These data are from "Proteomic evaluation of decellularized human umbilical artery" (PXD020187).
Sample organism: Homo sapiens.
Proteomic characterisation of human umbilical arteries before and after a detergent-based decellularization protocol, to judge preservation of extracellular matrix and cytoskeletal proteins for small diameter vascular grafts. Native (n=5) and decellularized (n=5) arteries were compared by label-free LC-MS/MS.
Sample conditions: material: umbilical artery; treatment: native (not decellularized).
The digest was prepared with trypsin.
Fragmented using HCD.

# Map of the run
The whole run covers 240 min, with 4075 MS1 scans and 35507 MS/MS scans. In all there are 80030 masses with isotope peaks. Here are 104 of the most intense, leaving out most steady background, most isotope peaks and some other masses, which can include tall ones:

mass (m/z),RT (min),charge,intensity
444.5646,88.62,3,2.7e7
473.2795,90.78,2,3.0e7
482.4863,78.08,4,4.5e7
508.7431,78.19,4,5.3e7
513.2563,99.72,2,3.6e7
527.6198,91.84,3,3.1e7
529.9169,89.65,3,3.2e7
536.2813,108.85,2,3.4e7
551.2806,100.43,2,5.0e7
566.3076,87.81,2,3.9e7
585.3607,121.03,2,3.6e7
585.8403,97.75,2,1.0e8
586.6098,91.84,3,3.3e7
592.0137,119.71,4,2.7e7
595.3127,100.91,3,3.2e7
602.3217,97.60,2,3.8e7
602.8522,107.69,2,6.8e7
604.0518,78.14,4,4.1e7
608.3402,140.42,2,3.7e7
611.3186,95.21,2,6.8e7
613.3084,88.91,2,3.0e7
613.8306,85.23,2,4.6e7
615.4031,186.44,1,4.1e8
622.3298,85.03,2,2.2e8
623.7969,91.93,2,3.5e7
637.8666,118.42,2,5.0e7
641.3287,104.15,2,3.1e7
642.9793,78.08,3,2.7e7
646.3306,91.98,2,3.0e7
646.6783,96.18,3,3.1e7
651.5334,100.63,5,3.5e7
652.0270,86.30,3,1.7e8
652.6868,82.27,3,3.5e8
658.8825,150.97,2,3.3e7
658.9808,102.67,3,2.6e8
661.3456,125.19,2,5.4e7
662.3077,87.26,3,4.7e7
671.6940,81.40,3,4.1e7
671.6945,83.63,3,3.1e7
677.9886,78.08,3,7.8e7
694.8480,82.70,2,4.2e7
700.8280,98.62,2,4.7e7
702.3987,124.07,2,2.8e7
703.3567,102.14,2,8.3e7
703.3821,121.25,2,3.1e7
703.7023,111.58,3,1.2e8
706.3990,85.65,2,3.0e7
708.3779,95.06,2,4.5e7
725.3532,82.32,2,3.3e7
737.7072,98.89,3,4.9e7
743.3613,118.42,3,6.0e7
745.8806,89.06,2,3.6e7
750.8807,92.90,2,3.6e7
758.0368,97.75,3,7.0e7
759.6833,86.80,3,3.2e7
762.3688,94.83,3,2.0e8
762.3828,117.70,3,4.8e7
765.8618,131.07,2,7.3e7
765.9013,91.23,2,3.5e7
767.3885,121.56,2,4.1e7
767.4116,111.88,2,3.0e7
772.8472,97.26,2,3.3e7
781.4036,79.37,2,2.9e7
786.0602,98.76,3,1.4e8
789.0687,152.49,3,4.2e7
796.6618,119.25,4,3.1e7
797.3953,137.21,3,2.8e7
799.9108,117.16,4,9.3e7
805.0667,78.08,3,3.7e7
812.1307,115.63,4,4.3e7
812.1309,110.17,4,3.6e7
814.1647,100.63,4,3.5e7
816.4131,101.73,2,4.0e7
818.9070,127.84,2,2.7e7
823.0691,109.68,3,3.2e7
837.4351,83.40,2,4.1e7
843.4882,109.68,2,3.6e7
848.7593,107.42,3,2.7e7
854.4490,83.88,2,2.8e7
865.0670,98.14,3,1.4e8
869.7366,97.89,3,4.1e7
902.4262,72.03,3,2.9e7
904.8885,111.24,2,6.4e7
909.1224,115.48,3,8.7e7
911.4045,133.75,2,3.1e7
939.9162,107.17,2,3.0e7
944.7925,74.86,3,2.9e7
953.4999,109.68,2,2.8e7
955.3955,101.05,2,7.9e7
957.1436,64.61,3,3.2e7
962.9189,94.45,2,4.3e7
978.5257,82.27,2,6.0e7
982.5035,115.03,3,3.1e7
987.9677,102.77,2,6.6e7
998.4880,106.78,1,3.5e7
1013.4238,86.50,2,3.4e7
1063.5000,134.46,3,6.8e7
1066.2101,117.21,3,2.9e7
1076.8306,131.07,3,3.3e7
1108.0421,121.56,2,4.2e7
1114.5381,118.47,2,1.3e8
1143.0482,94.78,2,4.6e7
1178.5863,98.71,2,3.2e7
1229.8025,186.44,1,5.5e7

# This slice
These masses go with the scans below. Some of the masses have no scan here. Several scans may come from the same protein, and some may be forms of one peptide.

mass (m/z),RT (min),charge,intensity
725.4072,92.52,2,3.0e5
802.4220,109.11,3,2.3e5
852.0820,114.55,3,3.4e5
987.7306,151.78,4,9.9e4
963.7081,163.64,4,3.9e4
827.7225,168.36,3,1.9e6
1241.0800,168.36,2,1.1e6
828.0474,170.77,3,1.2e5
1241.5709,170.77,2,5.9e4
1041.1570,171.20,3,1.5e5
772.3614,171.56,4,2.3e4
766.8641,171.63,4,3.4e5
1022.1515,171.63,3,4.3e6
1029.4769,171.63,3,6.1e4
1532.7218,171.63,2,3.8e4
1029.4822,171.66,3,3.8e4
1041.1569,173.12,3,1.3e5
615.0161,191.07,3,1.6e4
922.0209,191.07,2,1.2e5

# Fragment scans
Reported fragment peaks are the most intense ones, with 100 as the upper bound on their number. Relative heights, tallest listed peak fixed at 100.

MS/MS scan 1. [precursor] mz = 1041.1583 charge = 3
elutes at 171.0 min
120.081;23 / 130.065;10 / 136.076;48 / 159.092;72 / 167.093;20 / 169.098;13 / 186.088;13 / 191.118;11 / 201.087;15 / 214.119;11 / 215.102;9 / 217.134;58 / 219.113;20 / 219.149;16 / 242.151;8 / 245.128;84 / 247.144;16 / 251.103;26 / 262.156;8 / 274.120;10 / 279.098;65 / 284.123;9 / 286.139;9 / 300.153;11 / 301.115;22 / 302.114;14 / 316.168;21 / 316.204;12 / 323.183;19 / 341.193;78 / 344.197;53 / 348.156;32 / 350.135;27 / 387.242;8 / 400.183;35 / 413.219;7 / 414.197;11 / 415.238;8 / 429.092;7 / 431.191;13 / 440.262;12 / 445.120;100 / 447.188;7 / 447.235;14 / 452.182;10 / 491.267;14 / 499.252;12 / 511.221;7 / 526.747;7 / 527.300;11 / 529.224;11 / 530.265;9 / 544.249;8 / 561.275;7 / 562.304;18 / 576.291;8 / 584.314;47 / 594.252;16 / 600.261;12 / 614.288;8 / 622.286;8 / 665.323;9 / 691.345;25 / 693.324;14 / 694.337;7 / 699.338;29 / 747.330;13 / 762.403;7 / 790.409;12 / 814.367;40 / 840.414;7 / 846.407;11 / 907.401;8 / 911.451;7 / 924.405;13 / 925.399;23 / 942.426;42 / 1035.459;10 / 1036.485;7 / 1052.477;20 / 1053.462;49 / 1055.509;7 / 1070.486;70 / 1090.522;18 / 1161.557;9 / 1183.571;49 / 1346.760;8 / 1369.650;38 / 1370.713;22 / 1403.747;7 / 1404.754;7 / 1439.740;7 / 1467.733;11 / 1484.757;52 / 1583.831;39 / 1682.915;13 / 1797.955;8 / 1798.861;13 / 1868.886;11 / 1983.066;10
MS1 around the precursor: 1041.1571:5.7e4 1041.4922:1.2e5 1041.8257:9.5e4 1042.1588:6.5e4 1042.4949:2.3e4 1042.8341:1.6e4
Assignments: int. PF (245.128) | y2 (341.193) | Imm-W (159.092) | y9 (1070.486) | b2 (279.098) | int. PF-28 (217.134) | int. PFV (344.197) | y9-17 (1053.462) | y10 (1183.571) | Imm-Y (136.076) | y5 (584.314) | y8 (942.426) | y7 (814.367) | y11 (1369.650) | int. VNAD (400.183) | int. FAE (348.156) | y6 (699.338) | b3 (350.135) | a2 (251.103) | int. PFVFAE (691.345) | Imm-F (120.081) | y8-17 (925.399) | int. NAD (301.115) | int. APF (316.168) | y9-18 (1052.477) | int. FA (219.113) | y2-18 (323.183) | int. PFVFA (562.304) | int. FV (247.144) | b5 (594.252) | int. FV-28 (219.149) | int. AE (201.087) | int. DW (302.114) | int. PFVF (491.267) | b6 (693.324) | int. NA (186.088) | int. AP (169.098) | int. DAPF (431.191) | y3 (440.262) | int. FA-28 (191.118) | y16 (1868.886) | int. AEVN (414.197) | int. VN (214.119) | int. AEV (300.153) | int. DW-28 (274.120) | int. DAP (284.123) | int. ADV (286.139) | int. DV (215.102) | int. IQ (242.151) | b4 (447.188)
Best hit: YDAPFVFAEVNADVVDWIQQDDGSVH[Carbamidomethyl]K
Confidence: 0.65
Not ruled out: YDAPFVFAEVNADVVDWIQQDDGSVHK[Carbamidomethyl] (0.10)
Localization is not certain.

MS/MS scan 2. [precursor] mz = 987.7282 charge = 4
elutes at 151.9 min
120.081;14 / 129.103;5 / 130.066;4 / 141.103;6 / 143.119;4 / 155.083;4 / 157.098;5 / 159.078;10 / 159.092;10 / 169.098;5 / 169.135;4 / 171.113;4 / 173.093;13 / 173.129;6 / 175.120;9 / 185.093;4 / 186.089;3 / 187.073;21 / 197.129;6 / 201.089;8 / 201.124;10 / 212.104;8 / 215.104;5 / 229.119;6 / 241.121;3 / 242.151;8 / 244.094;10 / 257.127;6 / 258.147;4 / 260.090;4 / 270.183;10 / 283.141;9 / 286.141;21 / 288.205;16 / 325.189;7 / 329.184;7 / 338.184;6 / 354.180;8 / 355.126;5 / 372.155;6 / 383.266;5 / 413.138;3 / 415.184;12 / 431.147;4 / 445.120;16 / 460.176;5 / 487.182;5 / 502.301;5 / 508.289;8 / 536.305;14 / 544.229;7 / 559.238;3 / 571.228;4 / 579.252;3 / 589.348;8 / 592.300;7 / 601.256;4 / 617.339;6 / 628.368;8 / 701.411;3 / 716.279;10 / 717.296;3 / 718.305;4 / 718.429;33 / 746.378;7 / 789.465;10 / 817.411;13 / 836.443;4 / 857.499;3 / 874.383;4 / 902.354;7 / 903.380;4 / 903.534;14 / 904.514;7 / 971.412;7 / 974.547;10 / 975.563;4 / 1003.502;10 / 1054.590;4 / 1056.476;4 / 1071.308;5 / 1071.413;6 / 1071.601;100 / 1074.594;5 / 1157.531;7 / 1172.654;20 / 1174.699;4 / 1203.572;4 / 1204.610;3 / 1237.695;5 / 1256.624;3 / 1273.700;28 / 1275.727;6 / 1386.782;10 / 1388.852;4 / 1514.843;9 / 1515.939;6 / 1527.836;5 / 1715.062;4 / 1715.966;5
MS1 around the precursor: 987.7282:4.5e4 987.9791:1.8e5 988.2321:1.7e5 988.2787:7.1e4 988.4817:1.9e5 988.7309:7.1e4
Assignments: y10 (1071.601) | y6 (718.429) | y12 (1273.700) | b2 (187.073) | b3 (286.141) | y11 (1172.654) | y10(2+) (536.305) | int. TA (173.093) | b4 (415.184) | Imm-W (159.092) | y9 (974.547) | y7 (789.465) | a2 (159.078) | y13 (1386.782) | b7 (716.279) | int. DQ (244.094) | int. TV (201.124) | int. PAN (283.141) | y1 (175.120) | y14 (1514.843) | int. PANA (354.180) | y4 (508.289) | int. LQ (242.151) | b5 (544.229) | b8 (902.354) | int. SLQ (329.184) | int. TV-28 (173.129) | int. VE (229.119) | int. DQQ (372.155) | int. PA-28 (141.103) | int. QQ (257.127) | y2 (338.184) | int. PA (169.098) | int. VD (215.104) | int. DQQD (487.182) | int. AV (171.113) | int. TA-18 (155.083) | int. EEGD (431.147) | a3 (258.147) | int. AV-28 (143.119) | b6 (601.256) | int. AN (186.089)
Best hit: DAVEEGDWTATVVDQQDC[Carbamidomethyl]TLSLQLTTPANAPIGLYR
Confidence: 0.99
Not ruled out: n/a

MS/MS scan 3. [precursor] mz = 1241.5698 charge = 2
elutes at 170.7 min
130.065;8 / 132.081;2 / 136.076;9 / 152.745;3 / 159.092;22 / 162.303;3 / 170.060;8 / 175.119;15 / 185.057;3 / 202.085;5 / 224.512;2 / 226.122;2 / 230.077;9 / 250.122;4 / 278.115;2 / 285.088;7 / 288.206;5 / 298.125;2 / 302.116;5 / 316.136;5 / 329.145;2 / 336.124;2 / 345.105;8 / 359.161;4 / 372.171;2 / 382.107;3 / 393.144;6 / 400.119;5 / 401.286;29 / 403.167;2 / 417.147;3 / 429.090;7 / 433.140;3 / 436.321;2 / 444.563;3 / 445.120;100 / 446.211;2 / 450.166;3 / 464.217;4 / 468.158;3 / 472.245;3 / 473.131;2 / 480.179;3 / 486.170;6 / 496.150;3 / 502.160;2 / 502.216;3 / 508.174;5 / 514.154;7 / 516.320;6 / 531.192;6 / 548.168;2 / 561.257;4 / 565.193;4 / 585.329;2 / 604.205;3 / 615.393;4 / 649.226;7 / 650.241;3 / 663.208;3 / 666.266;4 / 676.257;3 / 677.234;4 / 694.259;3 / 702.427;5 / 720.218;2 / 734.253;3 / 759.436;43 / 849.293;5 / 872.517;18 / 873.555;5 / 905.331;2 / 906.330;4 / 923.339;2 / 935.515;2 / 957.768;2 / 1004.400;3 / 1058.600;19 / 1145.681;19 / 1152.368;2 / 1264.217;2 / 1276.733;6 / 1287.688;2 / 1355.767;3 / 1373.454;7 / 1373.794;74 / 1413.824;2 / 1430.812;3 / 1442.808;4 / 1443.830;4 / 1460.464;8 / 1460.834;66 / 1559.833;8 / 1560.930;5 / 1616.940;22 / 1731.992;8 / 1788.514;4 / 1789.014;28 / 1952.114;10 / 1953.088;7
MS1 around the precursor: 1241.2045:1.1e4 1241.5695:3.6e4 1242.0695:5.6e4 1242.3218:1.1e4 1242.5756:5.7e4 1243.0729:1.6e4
Assignments: y7 (759.436) | y3 (401.286) | Imm-W (159.092) | y9 (1058.600) | y8 (872.517) | y1 (175.119) | int. GDG (230.077) | Imm-Y (136.076) | y14 (1559.833) | int. DN[Deamidated]N (345.105) | b4-17 (514.154) | b4 (531.192) | y4 (516.320) | int. N[Deamidated]NY (393.144) | y6 (702.427) | b3-17 (400.119) | b2 (302.116) | y2 (288.206) | int. DN[Deamidated]NY (508.174) | b7-17 (849.293) | int. SPM (316.136) | b5-17 (677.234) | int. DGVS (359.161) | y5 (615.393) | b3 (417.147) | int. N[Deamidated]NYG (450.166) | int. PMSW (502.216) | b5 (694.259) | b6-17 (734.253) | b9-18 (1004.400) | b8-18 (905.331) | int. SPM-18 (298.125) | int. YGD (336.124) | b8 (923.339) | int. SPMS (403.167)
Best hit: WDN[Deamidated]NYGDGVSPMSWIGSVDILR
Confidence: 0.98
Not ruled out: n/a

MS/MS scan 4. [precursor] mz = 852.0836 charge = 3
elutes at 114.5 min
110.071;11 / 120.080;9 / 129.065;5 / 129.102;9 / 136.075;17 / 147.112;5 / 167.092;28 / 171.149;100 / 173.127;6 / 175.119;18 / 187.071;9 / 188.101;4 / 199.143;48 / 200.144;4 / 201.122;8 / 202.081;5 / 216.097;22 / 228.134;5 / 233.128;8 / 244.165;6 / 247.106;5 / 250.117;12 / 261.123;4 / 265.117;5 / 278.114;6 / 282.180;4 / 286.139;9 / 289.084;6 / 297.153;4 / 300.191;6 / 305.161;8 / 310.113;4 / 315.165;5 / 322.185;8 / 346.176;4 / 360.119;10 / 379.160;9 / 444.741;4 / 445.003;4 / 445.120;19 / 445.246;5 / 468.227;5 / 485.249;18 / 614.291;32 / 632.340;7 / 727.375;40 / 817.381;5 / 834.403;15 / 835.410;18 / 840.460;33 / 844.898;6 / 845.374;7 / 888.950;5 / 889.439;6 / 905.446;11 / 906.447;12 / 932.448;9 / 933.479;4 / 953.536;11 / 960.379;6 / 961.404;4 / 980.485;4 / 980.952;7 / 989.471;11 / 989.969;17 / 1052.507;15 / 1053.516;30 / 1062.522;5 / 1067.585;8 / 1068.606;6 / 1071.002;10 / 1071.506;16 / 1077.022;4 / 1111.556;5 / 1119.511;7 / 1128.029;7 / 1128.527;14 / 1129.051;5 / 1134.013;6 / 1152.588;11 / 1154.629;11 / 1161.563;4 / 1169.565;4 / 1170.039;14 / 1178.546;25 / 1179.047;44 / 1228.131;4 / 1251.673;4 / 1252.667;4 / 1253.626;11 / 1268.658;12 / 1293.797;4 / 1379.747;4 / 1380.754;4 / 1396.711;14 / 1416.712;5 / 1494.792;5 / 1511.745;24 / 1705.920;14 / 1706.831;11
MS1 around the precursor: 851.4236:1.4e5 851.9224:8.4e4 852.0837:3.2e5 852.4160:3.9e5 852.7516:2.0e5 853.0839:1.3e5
Assignments: no ion series assigned
Best hit: unknown

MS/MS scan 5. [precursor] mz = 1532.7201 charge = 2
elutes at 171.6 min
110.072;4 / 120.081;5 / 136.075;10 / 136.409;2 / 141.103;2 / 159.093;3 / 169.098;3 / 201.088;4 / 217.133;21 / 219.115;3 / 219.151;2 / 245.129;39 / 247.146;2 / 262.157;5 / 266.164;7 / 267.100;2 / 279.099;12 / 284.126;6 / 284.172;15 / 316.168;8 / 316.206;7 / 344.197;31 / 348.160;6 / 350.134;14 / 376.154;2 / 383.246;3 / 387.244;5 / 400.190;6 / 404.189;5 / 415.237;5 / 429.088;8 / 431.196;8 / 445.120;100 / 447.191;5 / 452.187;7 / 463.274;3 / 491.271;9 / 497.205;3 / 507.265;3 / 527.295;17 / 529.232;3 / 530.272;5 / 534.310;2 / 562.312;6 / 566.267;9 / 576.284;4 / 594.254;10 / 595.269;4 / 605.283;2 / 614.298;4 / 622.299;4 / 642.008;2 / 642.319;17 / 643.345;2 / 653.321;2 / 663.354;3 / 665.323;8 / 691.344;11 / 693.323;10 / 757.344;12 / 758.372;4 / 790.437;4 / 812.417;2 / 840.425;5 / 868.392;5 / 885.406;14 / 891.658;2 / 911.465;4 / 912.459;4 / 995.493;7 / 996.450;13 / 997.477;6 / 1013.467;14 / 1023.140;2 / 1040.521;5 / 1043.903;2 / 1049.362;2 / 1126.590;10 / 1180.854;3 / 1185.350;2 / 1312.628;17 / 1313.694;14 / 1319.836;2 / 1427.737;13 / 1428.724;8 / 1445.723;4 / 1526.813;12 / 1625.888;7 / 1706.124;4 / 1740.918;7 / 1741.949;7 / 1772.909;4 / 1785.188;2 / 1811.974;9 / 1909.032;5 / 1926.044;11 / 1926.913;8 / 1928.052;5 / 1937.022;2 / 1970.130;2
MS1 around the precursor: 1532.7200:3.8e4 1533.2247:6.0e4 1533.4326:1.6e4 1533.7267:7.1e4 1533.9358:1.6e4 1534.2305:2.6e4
Assignments: int. PFV (344.197) | y11 (1312.628) | y6 (642.319) | y5 (527.295) | y2 (284.172) | b3 (350.134) | y8 (885.406) | y9 (1013.467) | y9-17 (996.450) | b2 (279.099) | y7 (757.344) | int. PFVFAE (691.344) | b6 (693.323) | Imm-Y (136.075) | b5 (594.254) | int. APF (316.168) | y2-18 (266.164) | int. DAP (284.126) | int. APFV (415.237) | y8-17 (868.392) | b4 (447.191) | Imm-F (120.081) | Imm-H (110.072) | y3 (383.246) | Imm-W (159.093)
Best hit: YDAPFVFAEVNADVVDWIQQDDGSVHK
Confidence: 0.99
Not ruled out: n/a

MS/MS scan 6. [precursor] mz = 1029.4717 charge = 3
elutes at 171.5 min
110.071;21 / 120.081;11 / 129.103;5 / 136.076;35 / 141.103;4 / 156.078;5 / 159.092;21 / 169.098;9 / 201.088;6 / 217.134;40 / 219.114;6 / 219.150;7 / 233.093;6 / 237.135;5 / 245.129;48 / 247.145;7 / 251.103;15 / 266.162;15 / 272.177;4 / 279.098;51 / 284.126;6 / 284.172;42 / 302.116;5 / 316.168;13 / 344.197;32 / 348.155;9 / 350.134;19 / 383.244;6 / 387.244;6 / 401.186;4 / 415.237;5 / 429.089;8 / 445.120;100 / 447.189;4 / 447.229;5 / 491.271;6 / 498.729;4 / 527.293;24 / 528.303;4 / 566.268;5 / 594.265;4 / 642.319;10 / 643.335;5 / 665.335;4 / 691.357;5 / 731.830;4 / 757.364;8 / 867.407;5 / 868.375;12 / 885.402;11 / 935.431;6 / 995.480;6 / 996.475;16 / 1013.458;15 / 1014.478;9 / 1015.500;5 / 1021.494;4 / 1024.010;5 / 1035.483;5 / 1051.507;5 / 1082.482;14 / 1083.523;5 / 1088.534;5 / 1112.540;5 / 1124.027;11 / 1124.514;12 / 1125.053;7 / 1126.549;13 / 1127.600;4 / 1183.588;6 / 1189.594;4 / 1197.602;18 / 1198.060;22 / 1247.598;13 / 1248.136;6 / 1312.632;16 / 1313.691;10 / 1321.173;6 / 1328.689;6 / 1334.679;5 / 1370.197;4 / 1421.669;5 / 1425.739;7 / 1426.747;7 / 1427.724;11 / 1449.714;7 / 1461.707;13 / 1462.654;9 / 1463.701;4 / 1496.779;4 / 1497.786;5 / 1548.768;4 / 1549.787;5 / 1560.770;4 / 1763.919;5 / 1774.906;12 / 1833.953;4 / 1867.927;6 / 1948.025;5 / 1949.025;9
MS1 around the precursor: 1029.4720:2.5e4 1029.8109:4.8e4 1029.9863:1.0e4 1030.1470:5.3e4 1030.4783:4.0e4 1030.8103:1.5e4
Compared with scan 5, the neutral mass is about 21.97 Da heavier. Shared peaks include scan 5's b5, y2, y3, y5, y6, y8, y9 and y11.
Assignments: b2 (279.098) | y2 (284.172) | Imm-Y (136.076) | int. PFV (344.197) | y5 (527.293) | Imm-W (159.092) | Imm-H (110.071) | b3 (350.134) | y11 (1312.632) | a2 (251.103) | y9 (1013.458) | y2-18 (266.162) | int. APF (316.168) | y10 (1126.549) | y8-17 (868.375) | y20(2+) (1124.027) | y8 (885.402) | Imm-F (120.081) | y6 (642.319) | int. FAE (348.155) | int. DAP (284.126) | y3 (383.244) | y8-18 (867.407) | y1-18 (129.103) | int. APFV (415.237) | b4 (447.189) | y9-17(2+) (498.729) | b5 (594.265)
Best hit: YDAPFVFAEVNADVVDWIQQDDGSVHK with a sodium ion in place of a proton (+21.982 Da) (unlocalised)
Confidence: 0.90
Not ruled out: n/a

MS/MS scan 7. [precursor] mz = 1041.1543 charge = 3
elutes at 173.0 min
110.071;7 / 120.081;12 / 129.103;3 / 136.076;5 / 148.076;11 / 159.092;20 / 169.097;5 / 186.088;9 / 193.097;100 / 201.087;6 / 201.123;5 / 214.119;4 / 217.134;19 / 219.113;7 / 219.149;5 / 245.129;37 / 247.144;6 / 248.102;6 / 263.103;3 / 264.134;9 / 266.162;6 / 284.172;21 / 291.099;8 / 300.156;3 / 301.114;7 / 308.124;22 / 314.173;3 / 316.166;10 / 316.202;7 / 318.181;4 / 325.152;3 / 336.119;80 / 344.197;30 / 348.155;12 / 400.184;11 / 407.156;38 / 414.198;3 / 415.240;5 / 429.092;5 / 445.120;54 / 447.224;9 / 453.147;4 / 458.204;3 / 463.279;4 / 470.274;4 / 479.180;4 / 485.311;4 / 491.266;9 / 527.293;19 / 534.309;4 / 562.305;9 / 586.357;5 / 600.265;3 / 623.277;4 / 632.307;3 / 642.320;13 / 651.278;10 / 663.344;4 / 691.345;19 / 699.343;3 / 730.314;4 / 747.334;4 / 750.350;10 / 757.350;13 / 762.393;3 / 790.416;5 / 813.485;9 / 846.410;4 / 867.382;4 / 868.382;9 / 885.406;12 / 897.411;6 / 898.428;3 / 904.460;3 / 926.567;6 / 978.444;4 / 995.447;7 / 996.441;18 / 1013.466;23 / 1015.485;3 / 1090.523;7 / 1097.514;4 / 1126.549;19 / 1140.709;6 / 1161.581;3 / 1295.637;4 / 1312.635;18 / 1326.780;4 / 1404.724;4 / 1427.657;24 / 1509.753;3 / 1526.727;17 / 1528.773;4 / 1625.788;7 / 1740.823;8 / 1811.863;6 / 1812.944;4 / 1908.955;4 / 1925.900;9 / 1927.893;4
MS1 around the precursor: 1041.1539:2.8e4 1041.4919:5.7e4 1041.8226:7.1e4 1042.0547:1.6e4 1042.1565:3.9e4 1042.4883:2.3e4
Against scan 5, this peptide measures about 57.02 Da heavier. The peaks in common include scan 5's y2, y5, y6, y7, y8, y9 and y11. Moved by the same mass: that scan's b2 to 336.119, b3 to 407.156, b5 to 651.278, b6 to 750.350.
Assignments: a1 (193.097) | b2 (336.119) | b3 (407.156) | int. PF (245.129) | int. PFV (344.197) | y12 (1427.657) | y9 (1013.466) | a2 (308.124) | y2 (284.172) | Imm-W (159.092) | y10 (1126.549) | int. PFVFAE (691.345) | int. PF-28 (217.134) | y5 (527.293) | y11 (1312.635) | y9-17 (996.441) | y13 (1526.727) | y7 (757.350) | y6 (642.320) | y8 (885.406) | int. FAE (348.155) | Imm-F (120.081) | int. VNAD (400.184) | b5 (651.278) | int. APF (316.166) | b6 (750.350) | int. PFVFA (562.305) | y8-17 (868.382) | int. PFVF (491.266) | y17 (1925.900) | int. VFAE (447.224) | int. NA (186.088) | y15 (1740.823) | int. NAD (301.114) | y9-18 (995.447) | y14 (1625.788) | int. FA (219.113) | Imm-H (110.071) | y2-18 (266.162) | b7 (897.411) | int. AE (201.087) | y16 (1811.863) | int. FV (247.144) | int. AP (169.097) | int. FV-28 (219.149) | Imm-Y (136.076) | y4 (470.274) | int. VFA (318.181) | int. VN (214.119) | y1-18 (129.103) | int. AEV (300.156) | int. AEVN (414.198) | int. DVV (314.173)
Best hit: [Carbamidomethyl]-YDAPFVFAEVNADVVDWIQQDDGSVHK
Confidence: 0.75
Not ruled out: n/a

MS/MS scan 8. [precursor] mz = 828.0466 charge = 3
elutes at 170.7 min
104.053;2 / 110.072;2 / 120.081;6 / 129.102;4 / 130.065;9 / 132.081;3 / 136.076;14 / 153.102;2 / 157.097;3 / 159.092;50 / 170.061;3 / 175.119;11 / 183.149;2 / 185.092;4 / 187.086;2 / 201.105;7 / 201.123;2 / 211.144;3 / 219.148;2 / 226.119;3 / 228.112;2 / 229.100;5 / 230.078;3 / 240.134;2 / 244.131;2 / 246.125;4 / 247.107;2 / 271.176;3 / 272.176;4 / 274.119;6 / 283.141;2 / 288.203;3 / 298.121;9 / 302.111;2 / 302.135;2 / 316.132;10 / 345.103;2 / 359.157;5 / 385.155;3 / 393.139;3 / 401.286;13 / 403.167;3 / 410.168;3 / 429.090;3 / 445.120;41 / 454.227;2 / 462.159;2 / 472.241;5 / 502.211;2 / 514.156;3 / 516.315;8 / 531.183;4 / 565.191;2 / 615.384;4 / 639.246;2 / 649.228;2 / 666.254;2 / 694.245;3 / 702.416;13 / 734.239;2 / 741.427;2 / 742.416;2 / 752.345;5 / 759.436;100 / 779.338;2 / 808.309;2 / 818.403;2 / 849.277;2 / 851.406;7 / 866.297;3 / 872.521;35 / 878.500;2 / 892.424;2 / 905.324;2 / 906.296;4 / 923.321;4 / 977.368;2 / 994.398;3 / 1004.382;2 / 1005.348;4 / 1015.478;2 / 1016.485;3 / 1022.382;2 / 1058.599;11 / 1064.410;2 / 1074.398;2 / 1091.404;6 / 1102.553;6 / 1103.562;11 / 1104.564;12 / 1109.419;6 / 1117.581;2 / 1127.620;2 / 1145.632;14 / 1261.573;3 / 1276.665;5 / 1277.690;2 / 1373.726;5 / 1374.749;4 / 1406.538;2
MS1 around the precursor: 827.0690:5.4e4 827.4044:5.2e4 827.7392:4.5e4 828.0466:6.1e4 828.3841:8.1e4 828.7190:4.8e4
Same neutral mass as scan 3, in a different charge state and at about the same time. A modification may sit on another residue here, which would move the fragments between the two sites. The peaks in common include that scan's y2, y3, y4, y5, y6, y7, y8 and y9.
Assignments: y7 (759.436) | Imm-W (159.092) | y8 (872.521) | y10 (1145.632) | Imm-Y (136.076) | y3 (401.286) | y6 (702.416) | y9 (1058.599) | y1 (175.119) | int. SPM (316.132) | int. SPM-18 (298.121) | y4 (516.315) | int. PM-28 (201.105) | b10-18 (1091.404) | a2 (274.119) | b10 (1109.419) | int. PM (229.100) | y12 (1373.726) | y11 (1276.665) | int. DGVS (359.157) | b4 (531.183) | int. GV-28 (129.102) | b8 (923.321) | int. SP (185.092) | b8-17 (906.296) | y5 (615.384) | y2-17 (271.176) | y2 (288.203) | int. SPMS (403.167) | b5 (694.245) | b4-17 (514.156) | int. DN (230.078) | b7 (866.297) | int. GVS-18 (226.119) | a9 (994.398) | int. GV (157.097) | int. NN[Deamidated]Y (393.139) | b9 (1022.382) | y7-18 (741.427) | b13-18 (1406.538) | b2 (302.111) | b6-17 (734.239) | Imm-M (104.053) | b7-17 (849.277) | y7-17 (742.416) | int. PMSW (502.211) | a5 (666.254) | int. GVS (244.131) | b9-18 (1004.382) | y10-18 (1127.620) | int. SVD (302.135) | int. DNN[Deamidated] (345.103)
Best hit: WDNN[Deamidated]YGDGVSPMSWIGSVDILR
Confidence: 0.60
Not ruled out: WDN[Deamidated]NYGDGVSPMSWIGSVDILR (0.40)
Localization is not certain.

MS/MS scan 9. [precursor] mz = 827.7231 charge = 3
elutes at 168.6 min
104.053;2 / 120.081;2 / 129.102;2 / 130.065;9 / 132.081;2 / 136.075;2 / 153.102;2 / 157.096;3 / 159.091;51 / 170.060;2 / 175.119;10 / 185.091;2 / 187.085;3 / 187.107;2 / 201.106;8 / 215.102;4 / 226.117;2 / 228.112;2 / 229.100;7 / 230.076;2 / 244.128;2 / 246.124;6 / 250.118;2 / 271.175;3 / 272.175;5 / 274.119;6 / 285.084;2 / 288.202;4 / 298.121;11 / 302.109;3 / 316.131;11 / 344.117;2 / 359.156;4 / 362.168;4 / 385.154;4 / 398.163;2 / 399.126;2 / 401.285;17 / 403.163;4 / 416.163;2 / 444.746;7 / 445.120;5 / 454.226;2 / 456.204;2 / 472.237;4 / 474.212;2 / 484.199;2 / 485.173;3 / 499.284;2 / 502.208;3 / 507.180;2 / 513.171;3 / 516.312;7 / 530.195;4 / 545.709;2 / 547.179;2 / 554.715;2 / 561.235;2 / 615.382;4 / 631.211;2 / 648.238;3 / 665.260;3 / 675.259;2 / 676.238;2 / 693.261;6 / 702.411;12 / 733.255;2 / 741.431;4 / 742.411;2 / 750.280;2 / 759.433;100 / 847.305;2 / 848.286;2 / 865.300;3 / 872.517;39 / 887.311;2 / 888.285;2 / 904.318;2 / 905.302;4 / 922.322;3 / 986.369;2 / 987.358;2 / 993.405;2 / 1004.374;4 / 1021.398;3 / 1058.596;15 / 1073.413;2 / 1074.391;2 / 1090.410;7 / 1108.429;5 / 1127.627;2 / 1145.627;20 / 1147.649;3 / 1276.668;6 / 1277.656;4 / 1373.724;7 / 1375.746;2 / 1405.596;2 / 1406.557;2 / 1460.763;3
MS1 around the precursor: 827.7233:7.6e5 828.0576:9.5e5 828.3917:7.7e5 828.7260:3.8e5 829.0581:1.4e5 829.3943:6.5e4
Compared with scan 3, the neutral mass is about 0.98 Da lighter. The peaks in common include scan 3's y2, y3, y4, y5, y6, y7, y8 and y9.
Assignments: y7 (759.433) | Imm-W (159.091) | y8 (872.517) | y10 (1145.627) | y3 (401.285) | y9 (1058.596) | y6 (702.411) | int. SPM-18 (298.121) | int. SPM (316.131) | y1 (175.119) | int. PM-28 (201.106) | int. PM (229.100) | y12 (1373.724) | b10-18 (1090.410) | y4 (516.312) | a2 (274.119) | b5 (693.261) | y11 (1276.668) | b10 (1108.429) | b8-17 (905.302) | int. DGVS (359.156) | y2 (288.202) | b4 (530.195) | y5 (615.382) | b9-17 (1004.374) | int. SPMS (403.163) | int. VD (215.102) | int. PMSW (502.208) | b4-17 (513.171) | y2-17 (271.175) | b9 (1021.398) | b8 (922.322) | b7 (865.300) | y13 (1460.763) | b2 (302.109) | int. GV (157.096) | a9 (993.405) | Imm-Y (136.075) | int. SP (185.091) | b5-17 (676.238) | b7-17 (848.286) | b6-17 (733.255) | int. GVS (244.128) | int. DN (230.076) | int. DNNY (507.180) | int. GVS-18 (226.117) | y10-18 (1127.627) | int. DNN (344.117) | y7-17 (742.411) | int. VS (187.107) | b6 (750.280) | Imm-M (104.053) | int. GV-28 (129.102) | y4-17 (499.284) | b3-17 (399.126) | b7-18 (847.305) | b8-18 (904.318)
Best hit: WDNNYGDGVSPMSWIGSVDILR
Confidence: 0.99
Not ruled out: n/a

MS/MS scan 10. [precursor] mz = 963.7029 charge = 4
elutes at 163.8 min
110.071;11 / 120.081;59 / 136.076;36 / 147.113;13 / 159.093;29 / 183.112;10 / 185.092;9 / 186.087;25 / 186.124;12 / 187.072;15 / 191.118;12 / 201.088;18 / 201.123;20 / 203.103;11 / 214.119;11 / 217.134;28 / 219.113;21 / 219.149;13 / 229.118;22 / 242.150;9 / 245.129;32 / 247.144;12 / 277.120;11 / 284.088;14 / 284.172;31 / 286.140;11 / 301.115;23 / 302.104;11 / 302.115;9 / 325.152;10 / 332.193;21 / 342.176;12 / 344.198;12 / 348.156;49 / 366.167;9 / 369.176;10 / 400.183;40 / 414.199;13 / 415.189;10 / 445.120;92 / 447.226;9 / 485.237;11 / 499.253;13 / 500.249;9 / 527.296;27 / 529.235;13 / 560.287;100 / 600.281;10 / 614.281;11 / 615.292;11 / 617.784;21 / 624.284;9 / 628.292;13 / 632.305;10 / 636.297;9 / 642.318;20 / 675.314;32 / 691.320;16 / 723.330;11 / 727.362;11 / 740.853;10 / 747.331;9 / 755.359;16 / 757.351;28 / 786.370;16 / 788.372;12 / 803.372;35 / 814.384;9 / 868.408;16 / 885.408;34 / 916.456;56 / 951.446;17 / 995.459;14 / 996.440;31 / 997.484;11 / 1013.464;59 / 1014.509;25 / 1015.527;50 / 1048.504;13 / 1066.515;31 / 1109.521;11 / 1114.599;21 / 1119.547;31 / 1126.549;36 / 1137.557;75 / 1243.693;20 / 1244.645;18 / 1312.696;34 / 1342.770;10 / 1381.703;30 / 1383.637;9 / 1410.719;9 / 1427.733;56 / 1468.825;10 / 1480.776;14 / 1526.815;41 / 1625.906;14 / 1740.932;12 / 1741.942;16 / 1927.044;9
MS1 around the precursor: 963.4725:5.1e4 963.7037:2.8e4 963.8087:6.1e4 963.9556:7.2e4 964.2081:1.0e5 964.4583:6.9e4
Against scan 5, the neutral mass is about 787.36 Da heavier. Recurring here: scan 5's y2, y5, y6, y7, y8 and y9.
Assignments: Imm-F (120.081) | y9 (1013.464) | int. FAE (348.156) | int. VNAD (400.183) | y10 (1126.549) | Imm-Y (136.076) | y8 (885.408) | y9-17 (996.440) | y2 (284.172) | Imm-W (159.093) | y7 (757.351) | y5 (527.296) | int. NAD (301.115) | b11(2+) (617.784) | y6 (642.318) | b8 (951.446) | y13-17(2+) (755.359) | b12(2+) (691.320) | b2 (187.072) | y9-18 (995.459) | b3-18 (284.088) | y1 (147.113) | int. AEVN (414.199) | b7 (788.372) | int. PFV (344.198) | b3 (302.104) | int. GDL (286.140) | int. IQQD (485.237) | y10-17 (1109.521) | Imm-H (110.071) | b13(2+) (740.853) | b4 (415.189) | int. VVDW (500.249) | b14(2+) (814.384) | int. VFAE (447.226)
Best hit: EGDLSTK[Carbamidomethyl]YDAPFVFAEVNADVVDWIQQDDGSVHK
Confidence: 0.70
Not ruled out: n/a

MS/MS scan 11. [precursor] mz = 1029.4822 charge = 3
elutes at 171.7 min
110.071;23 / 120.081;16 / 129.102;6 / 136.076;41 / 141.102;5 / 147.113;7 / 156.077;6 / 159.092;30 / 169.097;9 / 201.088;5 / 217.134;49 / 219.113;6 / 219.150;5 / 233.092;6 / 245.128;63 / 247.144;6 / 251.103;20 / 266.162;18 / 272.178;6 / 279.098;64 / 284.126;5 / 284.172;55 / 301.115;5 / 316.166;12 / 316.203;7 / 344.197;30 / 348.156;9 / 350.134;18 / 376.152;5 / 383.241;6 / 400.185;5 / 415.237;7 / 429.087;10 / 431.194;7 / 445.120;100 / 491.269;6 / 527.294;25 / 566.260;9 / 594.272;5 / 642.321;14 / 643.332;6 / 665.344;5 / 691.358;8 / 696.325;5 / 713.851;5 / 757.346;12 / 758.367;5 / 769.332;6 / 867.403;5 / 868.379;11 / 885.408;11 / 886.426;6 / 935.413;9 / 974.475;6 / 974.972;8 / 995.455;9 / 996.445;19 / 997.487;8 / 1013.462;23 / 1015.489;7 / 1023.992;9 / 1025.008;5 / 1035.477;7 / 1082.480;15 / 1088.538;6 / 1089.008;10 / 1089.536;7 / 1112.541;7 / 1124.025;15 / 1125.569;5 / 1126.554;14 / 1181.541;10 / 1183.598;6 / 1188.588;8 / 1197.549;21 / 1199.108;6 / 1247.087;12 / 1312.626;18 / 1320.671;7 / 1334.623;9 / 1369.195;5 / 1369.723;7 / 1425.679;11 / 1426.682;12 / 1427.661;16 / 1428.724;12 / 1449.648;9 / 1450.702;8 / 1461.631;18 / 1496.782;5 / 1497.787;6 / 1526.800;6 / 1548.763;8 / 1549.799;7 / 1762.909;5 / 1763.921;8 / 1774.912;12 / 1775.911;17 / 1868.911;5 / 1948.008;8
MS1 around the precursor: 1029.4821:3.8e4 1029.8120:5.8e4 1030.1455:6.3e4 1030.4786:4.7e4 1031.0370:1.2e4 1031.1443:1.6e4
The same precursor as scan 6 and at about the same time. A modification may sit on another residue here, which would move the fragments between the two sites. Recurring here: that scan's y3, y5, y6, y8, y9, y10, y11 and y20(2+).
Assignments: b2 (279.098) | int. PF (245.128) | y2 (284.172) | int. PF-28 (217.134) | Imm-Y (136.076) | int. PFV (344.197) | Imm-W (159.092) | y5 (527.294) | y9 (1013.462) | Imm-H (110.071) | y21(2+) (1197.549) | a2 (251.103) | y9-17 (996.445) | b3 (350.134) | b13 (1461.631) | y11 (1312.626) | y2-18 (266.162) | y12 (1427.661) | Imm-F (120.081) | y20(2+) (1124.025) | y6 (642.321) | y10 (1126.554) | int. APF (316.166) | y7 (757.346) | y22(2+) (1247.087) | y8 (885.408) | y8-17 (868.379) | int. AP (169.097) | int. FAE (348.156) | y9-18 (995.455) | int. DAPF (431.194) | int. APFV (415.237) | y1 (147.113) | int. FV (247.144) | int. PFVF (491.269) | int. FA (219.113) | y1-18 (129.102) | y3 (383.241) | int. AP-28 (141.102) | int. FV-28 (219.150) | y8-18 (867.403) | int. AE (201.088) | int. DAP (284.126)
Best hit: YDAPFVFAEVNADVVDWIQQDDGSVHK, carrying a sodium ion in place of a proton (+21.982 Da) at an undetermined site
Confidence: 0.90
Not ruled out: n/a

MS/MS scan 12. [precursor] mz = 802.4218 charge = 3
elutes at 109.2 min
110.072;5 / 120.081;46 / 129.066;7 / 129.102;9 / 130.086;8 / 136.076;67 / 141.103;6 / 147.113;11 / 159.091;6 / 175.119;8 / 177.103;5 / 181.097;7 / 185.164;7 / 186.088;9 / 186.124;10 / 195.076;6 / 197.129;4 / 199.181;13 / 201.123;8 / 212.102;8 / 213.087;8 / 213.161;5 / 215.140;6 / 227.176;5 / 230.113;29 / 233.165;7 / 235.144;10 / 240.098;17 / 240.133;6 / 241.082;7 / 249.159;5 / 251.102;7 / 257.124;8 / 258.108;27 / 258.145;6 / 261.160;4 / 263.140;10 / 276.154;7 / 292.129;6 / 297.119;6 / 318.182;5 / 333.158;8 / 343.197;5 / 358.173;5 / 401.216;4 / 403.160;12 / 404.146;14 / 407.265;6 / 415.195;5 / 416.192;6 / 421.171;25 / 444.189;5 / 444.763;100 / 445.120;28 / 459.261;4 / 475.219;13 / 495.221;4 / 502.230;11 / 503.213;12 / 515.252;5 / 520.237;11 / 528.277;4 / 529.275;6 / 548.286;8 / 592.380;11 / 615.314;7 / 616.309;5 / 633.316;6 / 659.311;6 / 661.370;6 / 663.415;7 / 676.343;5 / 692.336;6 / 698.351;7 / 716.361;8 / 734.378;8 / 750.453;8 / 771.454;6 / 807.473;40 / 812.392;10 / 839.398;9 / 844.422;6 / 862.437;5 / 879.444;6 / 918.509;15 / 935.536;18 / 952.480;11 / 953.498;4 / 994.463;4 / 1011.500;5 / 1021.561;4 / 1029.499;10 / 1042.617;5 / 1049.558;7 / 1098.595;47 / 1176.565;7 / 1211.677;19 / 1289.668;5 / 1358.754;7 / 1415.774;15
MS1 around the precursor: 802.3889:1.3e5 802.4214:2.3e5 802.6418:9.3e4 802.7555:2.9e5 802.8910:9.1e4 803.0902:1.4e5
Assignments: Imm-Y (136.076) | y9 (1098.595) | Imm-F (120.081) | y7 (807.473) | a2 (230.113) | b2 (258.108) | b3 (421.171) | y10 (1211.677) | y8 (935.536) | b2-18 (240.098) | y12 (1415.774) | y8-17 (918.509) | b3-17 (404.146) | b4-17 (503.213) | b3-18 (403.160) | b4-18 (502.230) | y4 (592.380) | y1 (147.113) | b4 (520.237) | b9-18 (1029.499) | int. YV-28 (235.144) | int. YV (263.140) | int. QG (186.088) | y1-18 (129.102) | int. QQ (257.124) | b6-18 (716.361) | y6 (750.453) | y1-17 (130.086) | int. QGF (333.158) | b6 (734.378) | y11 (1358.754) | b2-17 (241.082) | y5 (663.415) | b10-18 (1176.565) | b5-18 (615.314) | int. FI-28 (233.165) | int. VL-28 (185.164) | b5 (633.316) | y3 (407.265) | int. YQ (292.129) | b7-18 (844.422) | int. LT (215.140) | b7 (862.437) | int. VL (213.161) | int. GFI (318.182) | b11-18 (1289.668) | int. TQQ (358.173) | int. TQQG (415.195) | int. LTQ (343.197) | b5-17 (616.309) | y8-18(2+) (459.261) | int. GSAK[Carbamidomethyl] (401.216) | int. LT-18 (197.129) | int. FI (261.160)
Best hit: QEYVLTQQGFIYQGSAK[Carbamidomethyl]FIK
Confidence: 0.90
Not ruled out: n/a

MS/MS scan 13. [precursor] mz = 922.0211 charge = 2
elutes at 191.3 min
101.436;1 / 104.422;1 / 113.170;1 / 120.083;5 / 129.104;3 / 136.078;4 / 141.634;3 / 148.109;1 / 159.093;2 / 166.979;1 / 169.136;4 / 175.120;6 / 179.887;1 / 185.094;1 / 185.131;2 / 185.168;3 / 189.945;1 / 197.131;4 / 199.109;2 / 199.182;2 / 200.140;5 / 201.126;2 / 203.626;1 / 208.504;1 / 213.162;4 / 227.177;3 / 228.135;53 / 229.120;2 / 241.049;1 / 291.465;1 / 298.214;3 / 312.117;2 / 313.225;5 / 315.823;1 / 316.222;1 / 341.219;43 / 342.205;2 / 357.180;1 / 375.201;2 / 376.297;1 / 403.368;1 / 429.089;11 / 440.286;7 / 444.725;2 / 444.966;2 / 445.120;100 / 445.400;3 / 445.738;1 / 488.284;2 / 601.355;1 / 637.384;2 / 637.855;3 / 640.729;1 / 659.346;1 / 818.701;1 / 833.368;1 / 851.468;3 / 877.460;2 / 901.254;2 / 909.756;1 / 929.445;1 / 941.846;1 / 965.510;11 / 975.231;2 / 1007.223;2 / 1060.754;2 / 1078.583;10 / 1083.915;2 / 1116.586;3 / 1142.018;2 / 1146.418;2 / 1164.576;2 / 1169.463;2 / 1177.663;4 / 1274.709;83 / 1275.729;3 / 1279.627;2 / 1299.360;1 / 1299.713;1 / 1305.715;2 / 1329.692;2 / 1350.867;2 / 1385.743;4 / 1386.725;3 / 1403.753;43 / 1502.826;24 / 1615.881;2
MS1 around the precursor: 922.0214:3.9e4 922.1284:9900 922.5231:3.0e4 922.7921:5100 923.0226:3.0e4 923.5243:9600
Assignments: y11 (1274.709) | b2 (228.135) | y12 (1403.753) | b3 (341.219) | y13 (1502.826) | y8 (965.510) | y9 (1078.583) | b4 (440.286) | y1 (175.120) | a2 (200.140) | a3 (313.225) | Imm-Y (136.078) | int. LV (213.162) | y12-18 (1385.743) | y10 (1177.663) | int. LL (227.177) | y7 (851.468) | y12-17 (1386.725) | int. LLA (298.214) | y11(2+) (637.855) | int. VE (229.120) | y3 (375.201) | int. LL-28 (199.182) | y14 (1615.881) | y4 (488.284) | int. LA (185.131) | int. LVE (342.205) | y5 (601.355)
Best hit: [Carbamyl]-ALLVEPVINSYLLAER
Confidence: 0.85
Not ruled out: n/a

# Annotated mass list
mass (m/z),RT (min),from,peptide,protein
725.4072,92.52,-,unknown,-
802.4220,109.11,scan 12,QEYVLTQQGFIYQGSAK[Carbamidomethyl]FIK,TGM2
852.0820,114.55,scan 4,unknown,-
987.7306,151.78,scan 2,DAVEEGDWTATVVDQQDC[Carbamidomethyl]TLSLQLTTPANAPIGLYR,TGM2
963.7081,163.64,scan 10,EGDLSTK[Carbamidomethyl]YDAPFVFAEVNADVVDWIQQDDGSVHK (uncertain),"TGM2, if the peptide is right"
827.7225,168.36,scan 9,WDNNYGDGVSPMSWIGSVDILR,TGM2
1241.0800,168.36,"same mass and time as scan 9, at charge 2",WDNNYGDGVSPMSWIGSVDILR,TGM2
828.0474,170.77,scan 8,WDNN[Deamidated]YGDGVSPMSWIGSVDILR (site uncertain),TGM2
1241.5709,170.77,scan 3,WDN[Deamidated]NYGDGVSPMSWIGSVDILR,TGM2
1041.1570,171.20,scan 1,YDAPFVFAEVNADVVDWIQQDDGSVH[Carbamidomethyl]K (uncertain),"TGM2, if the peptide is right"
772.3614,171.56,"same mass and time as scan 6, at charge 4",YDAPFVFAEVNADVVDWIQQDDGSVHK + a sodium ion in place of a proton (+21.982 Da) (site open),TGM2
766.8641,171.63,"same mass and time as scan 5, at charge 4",YDAPFVFAEVNADVVDWIQQDDGSVHK,TGM2
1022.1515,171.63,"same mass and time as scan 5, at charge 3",YDAPFVFAEVNADVVDWIQQDDGSVHK,TGM2
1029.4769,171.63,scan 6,YDAPFVFAEVNADVVDWIQQDDGSVHK with a sodium ion in place of a proton (+21.982 Da) (unlocalised),TGM2
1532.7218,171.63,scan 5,YDAPFVFAEVNADVVDWIQQDDGSVHK,TGM2
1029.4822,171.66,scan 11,YDAPFVFAEVNADVVDWIQQDDGSVHK with a sodium ion in place of a proton (+21.982 Da) (unlocalised),TGM2
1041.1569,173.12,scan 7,[Carbamidomethyl]-YDAPFVFAEVNADVVDWIQQDDGSVHK (uncertain),"TGM2, if the peptide is right"
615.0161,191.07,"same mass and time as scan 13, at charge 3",[Carbamyl]-ALLVEPVINSYLLAER,TGM2
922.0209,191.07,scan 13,[Carbamyl]-ALLVEPVINSYLLAER,TGM2

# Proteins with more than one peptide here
- Scans 2, 3, 5, 6, 8, 9, 11, 12 and 13: 5 peptides of Protein-glutamine gamma-glutamyltransferase 2 (TGM2, P21980). These scans cover residues 81-116, 157-176, 241-262, 388-414 and 565-580 of its 687 residues. Scans 1, 7 and 10 may belong here too.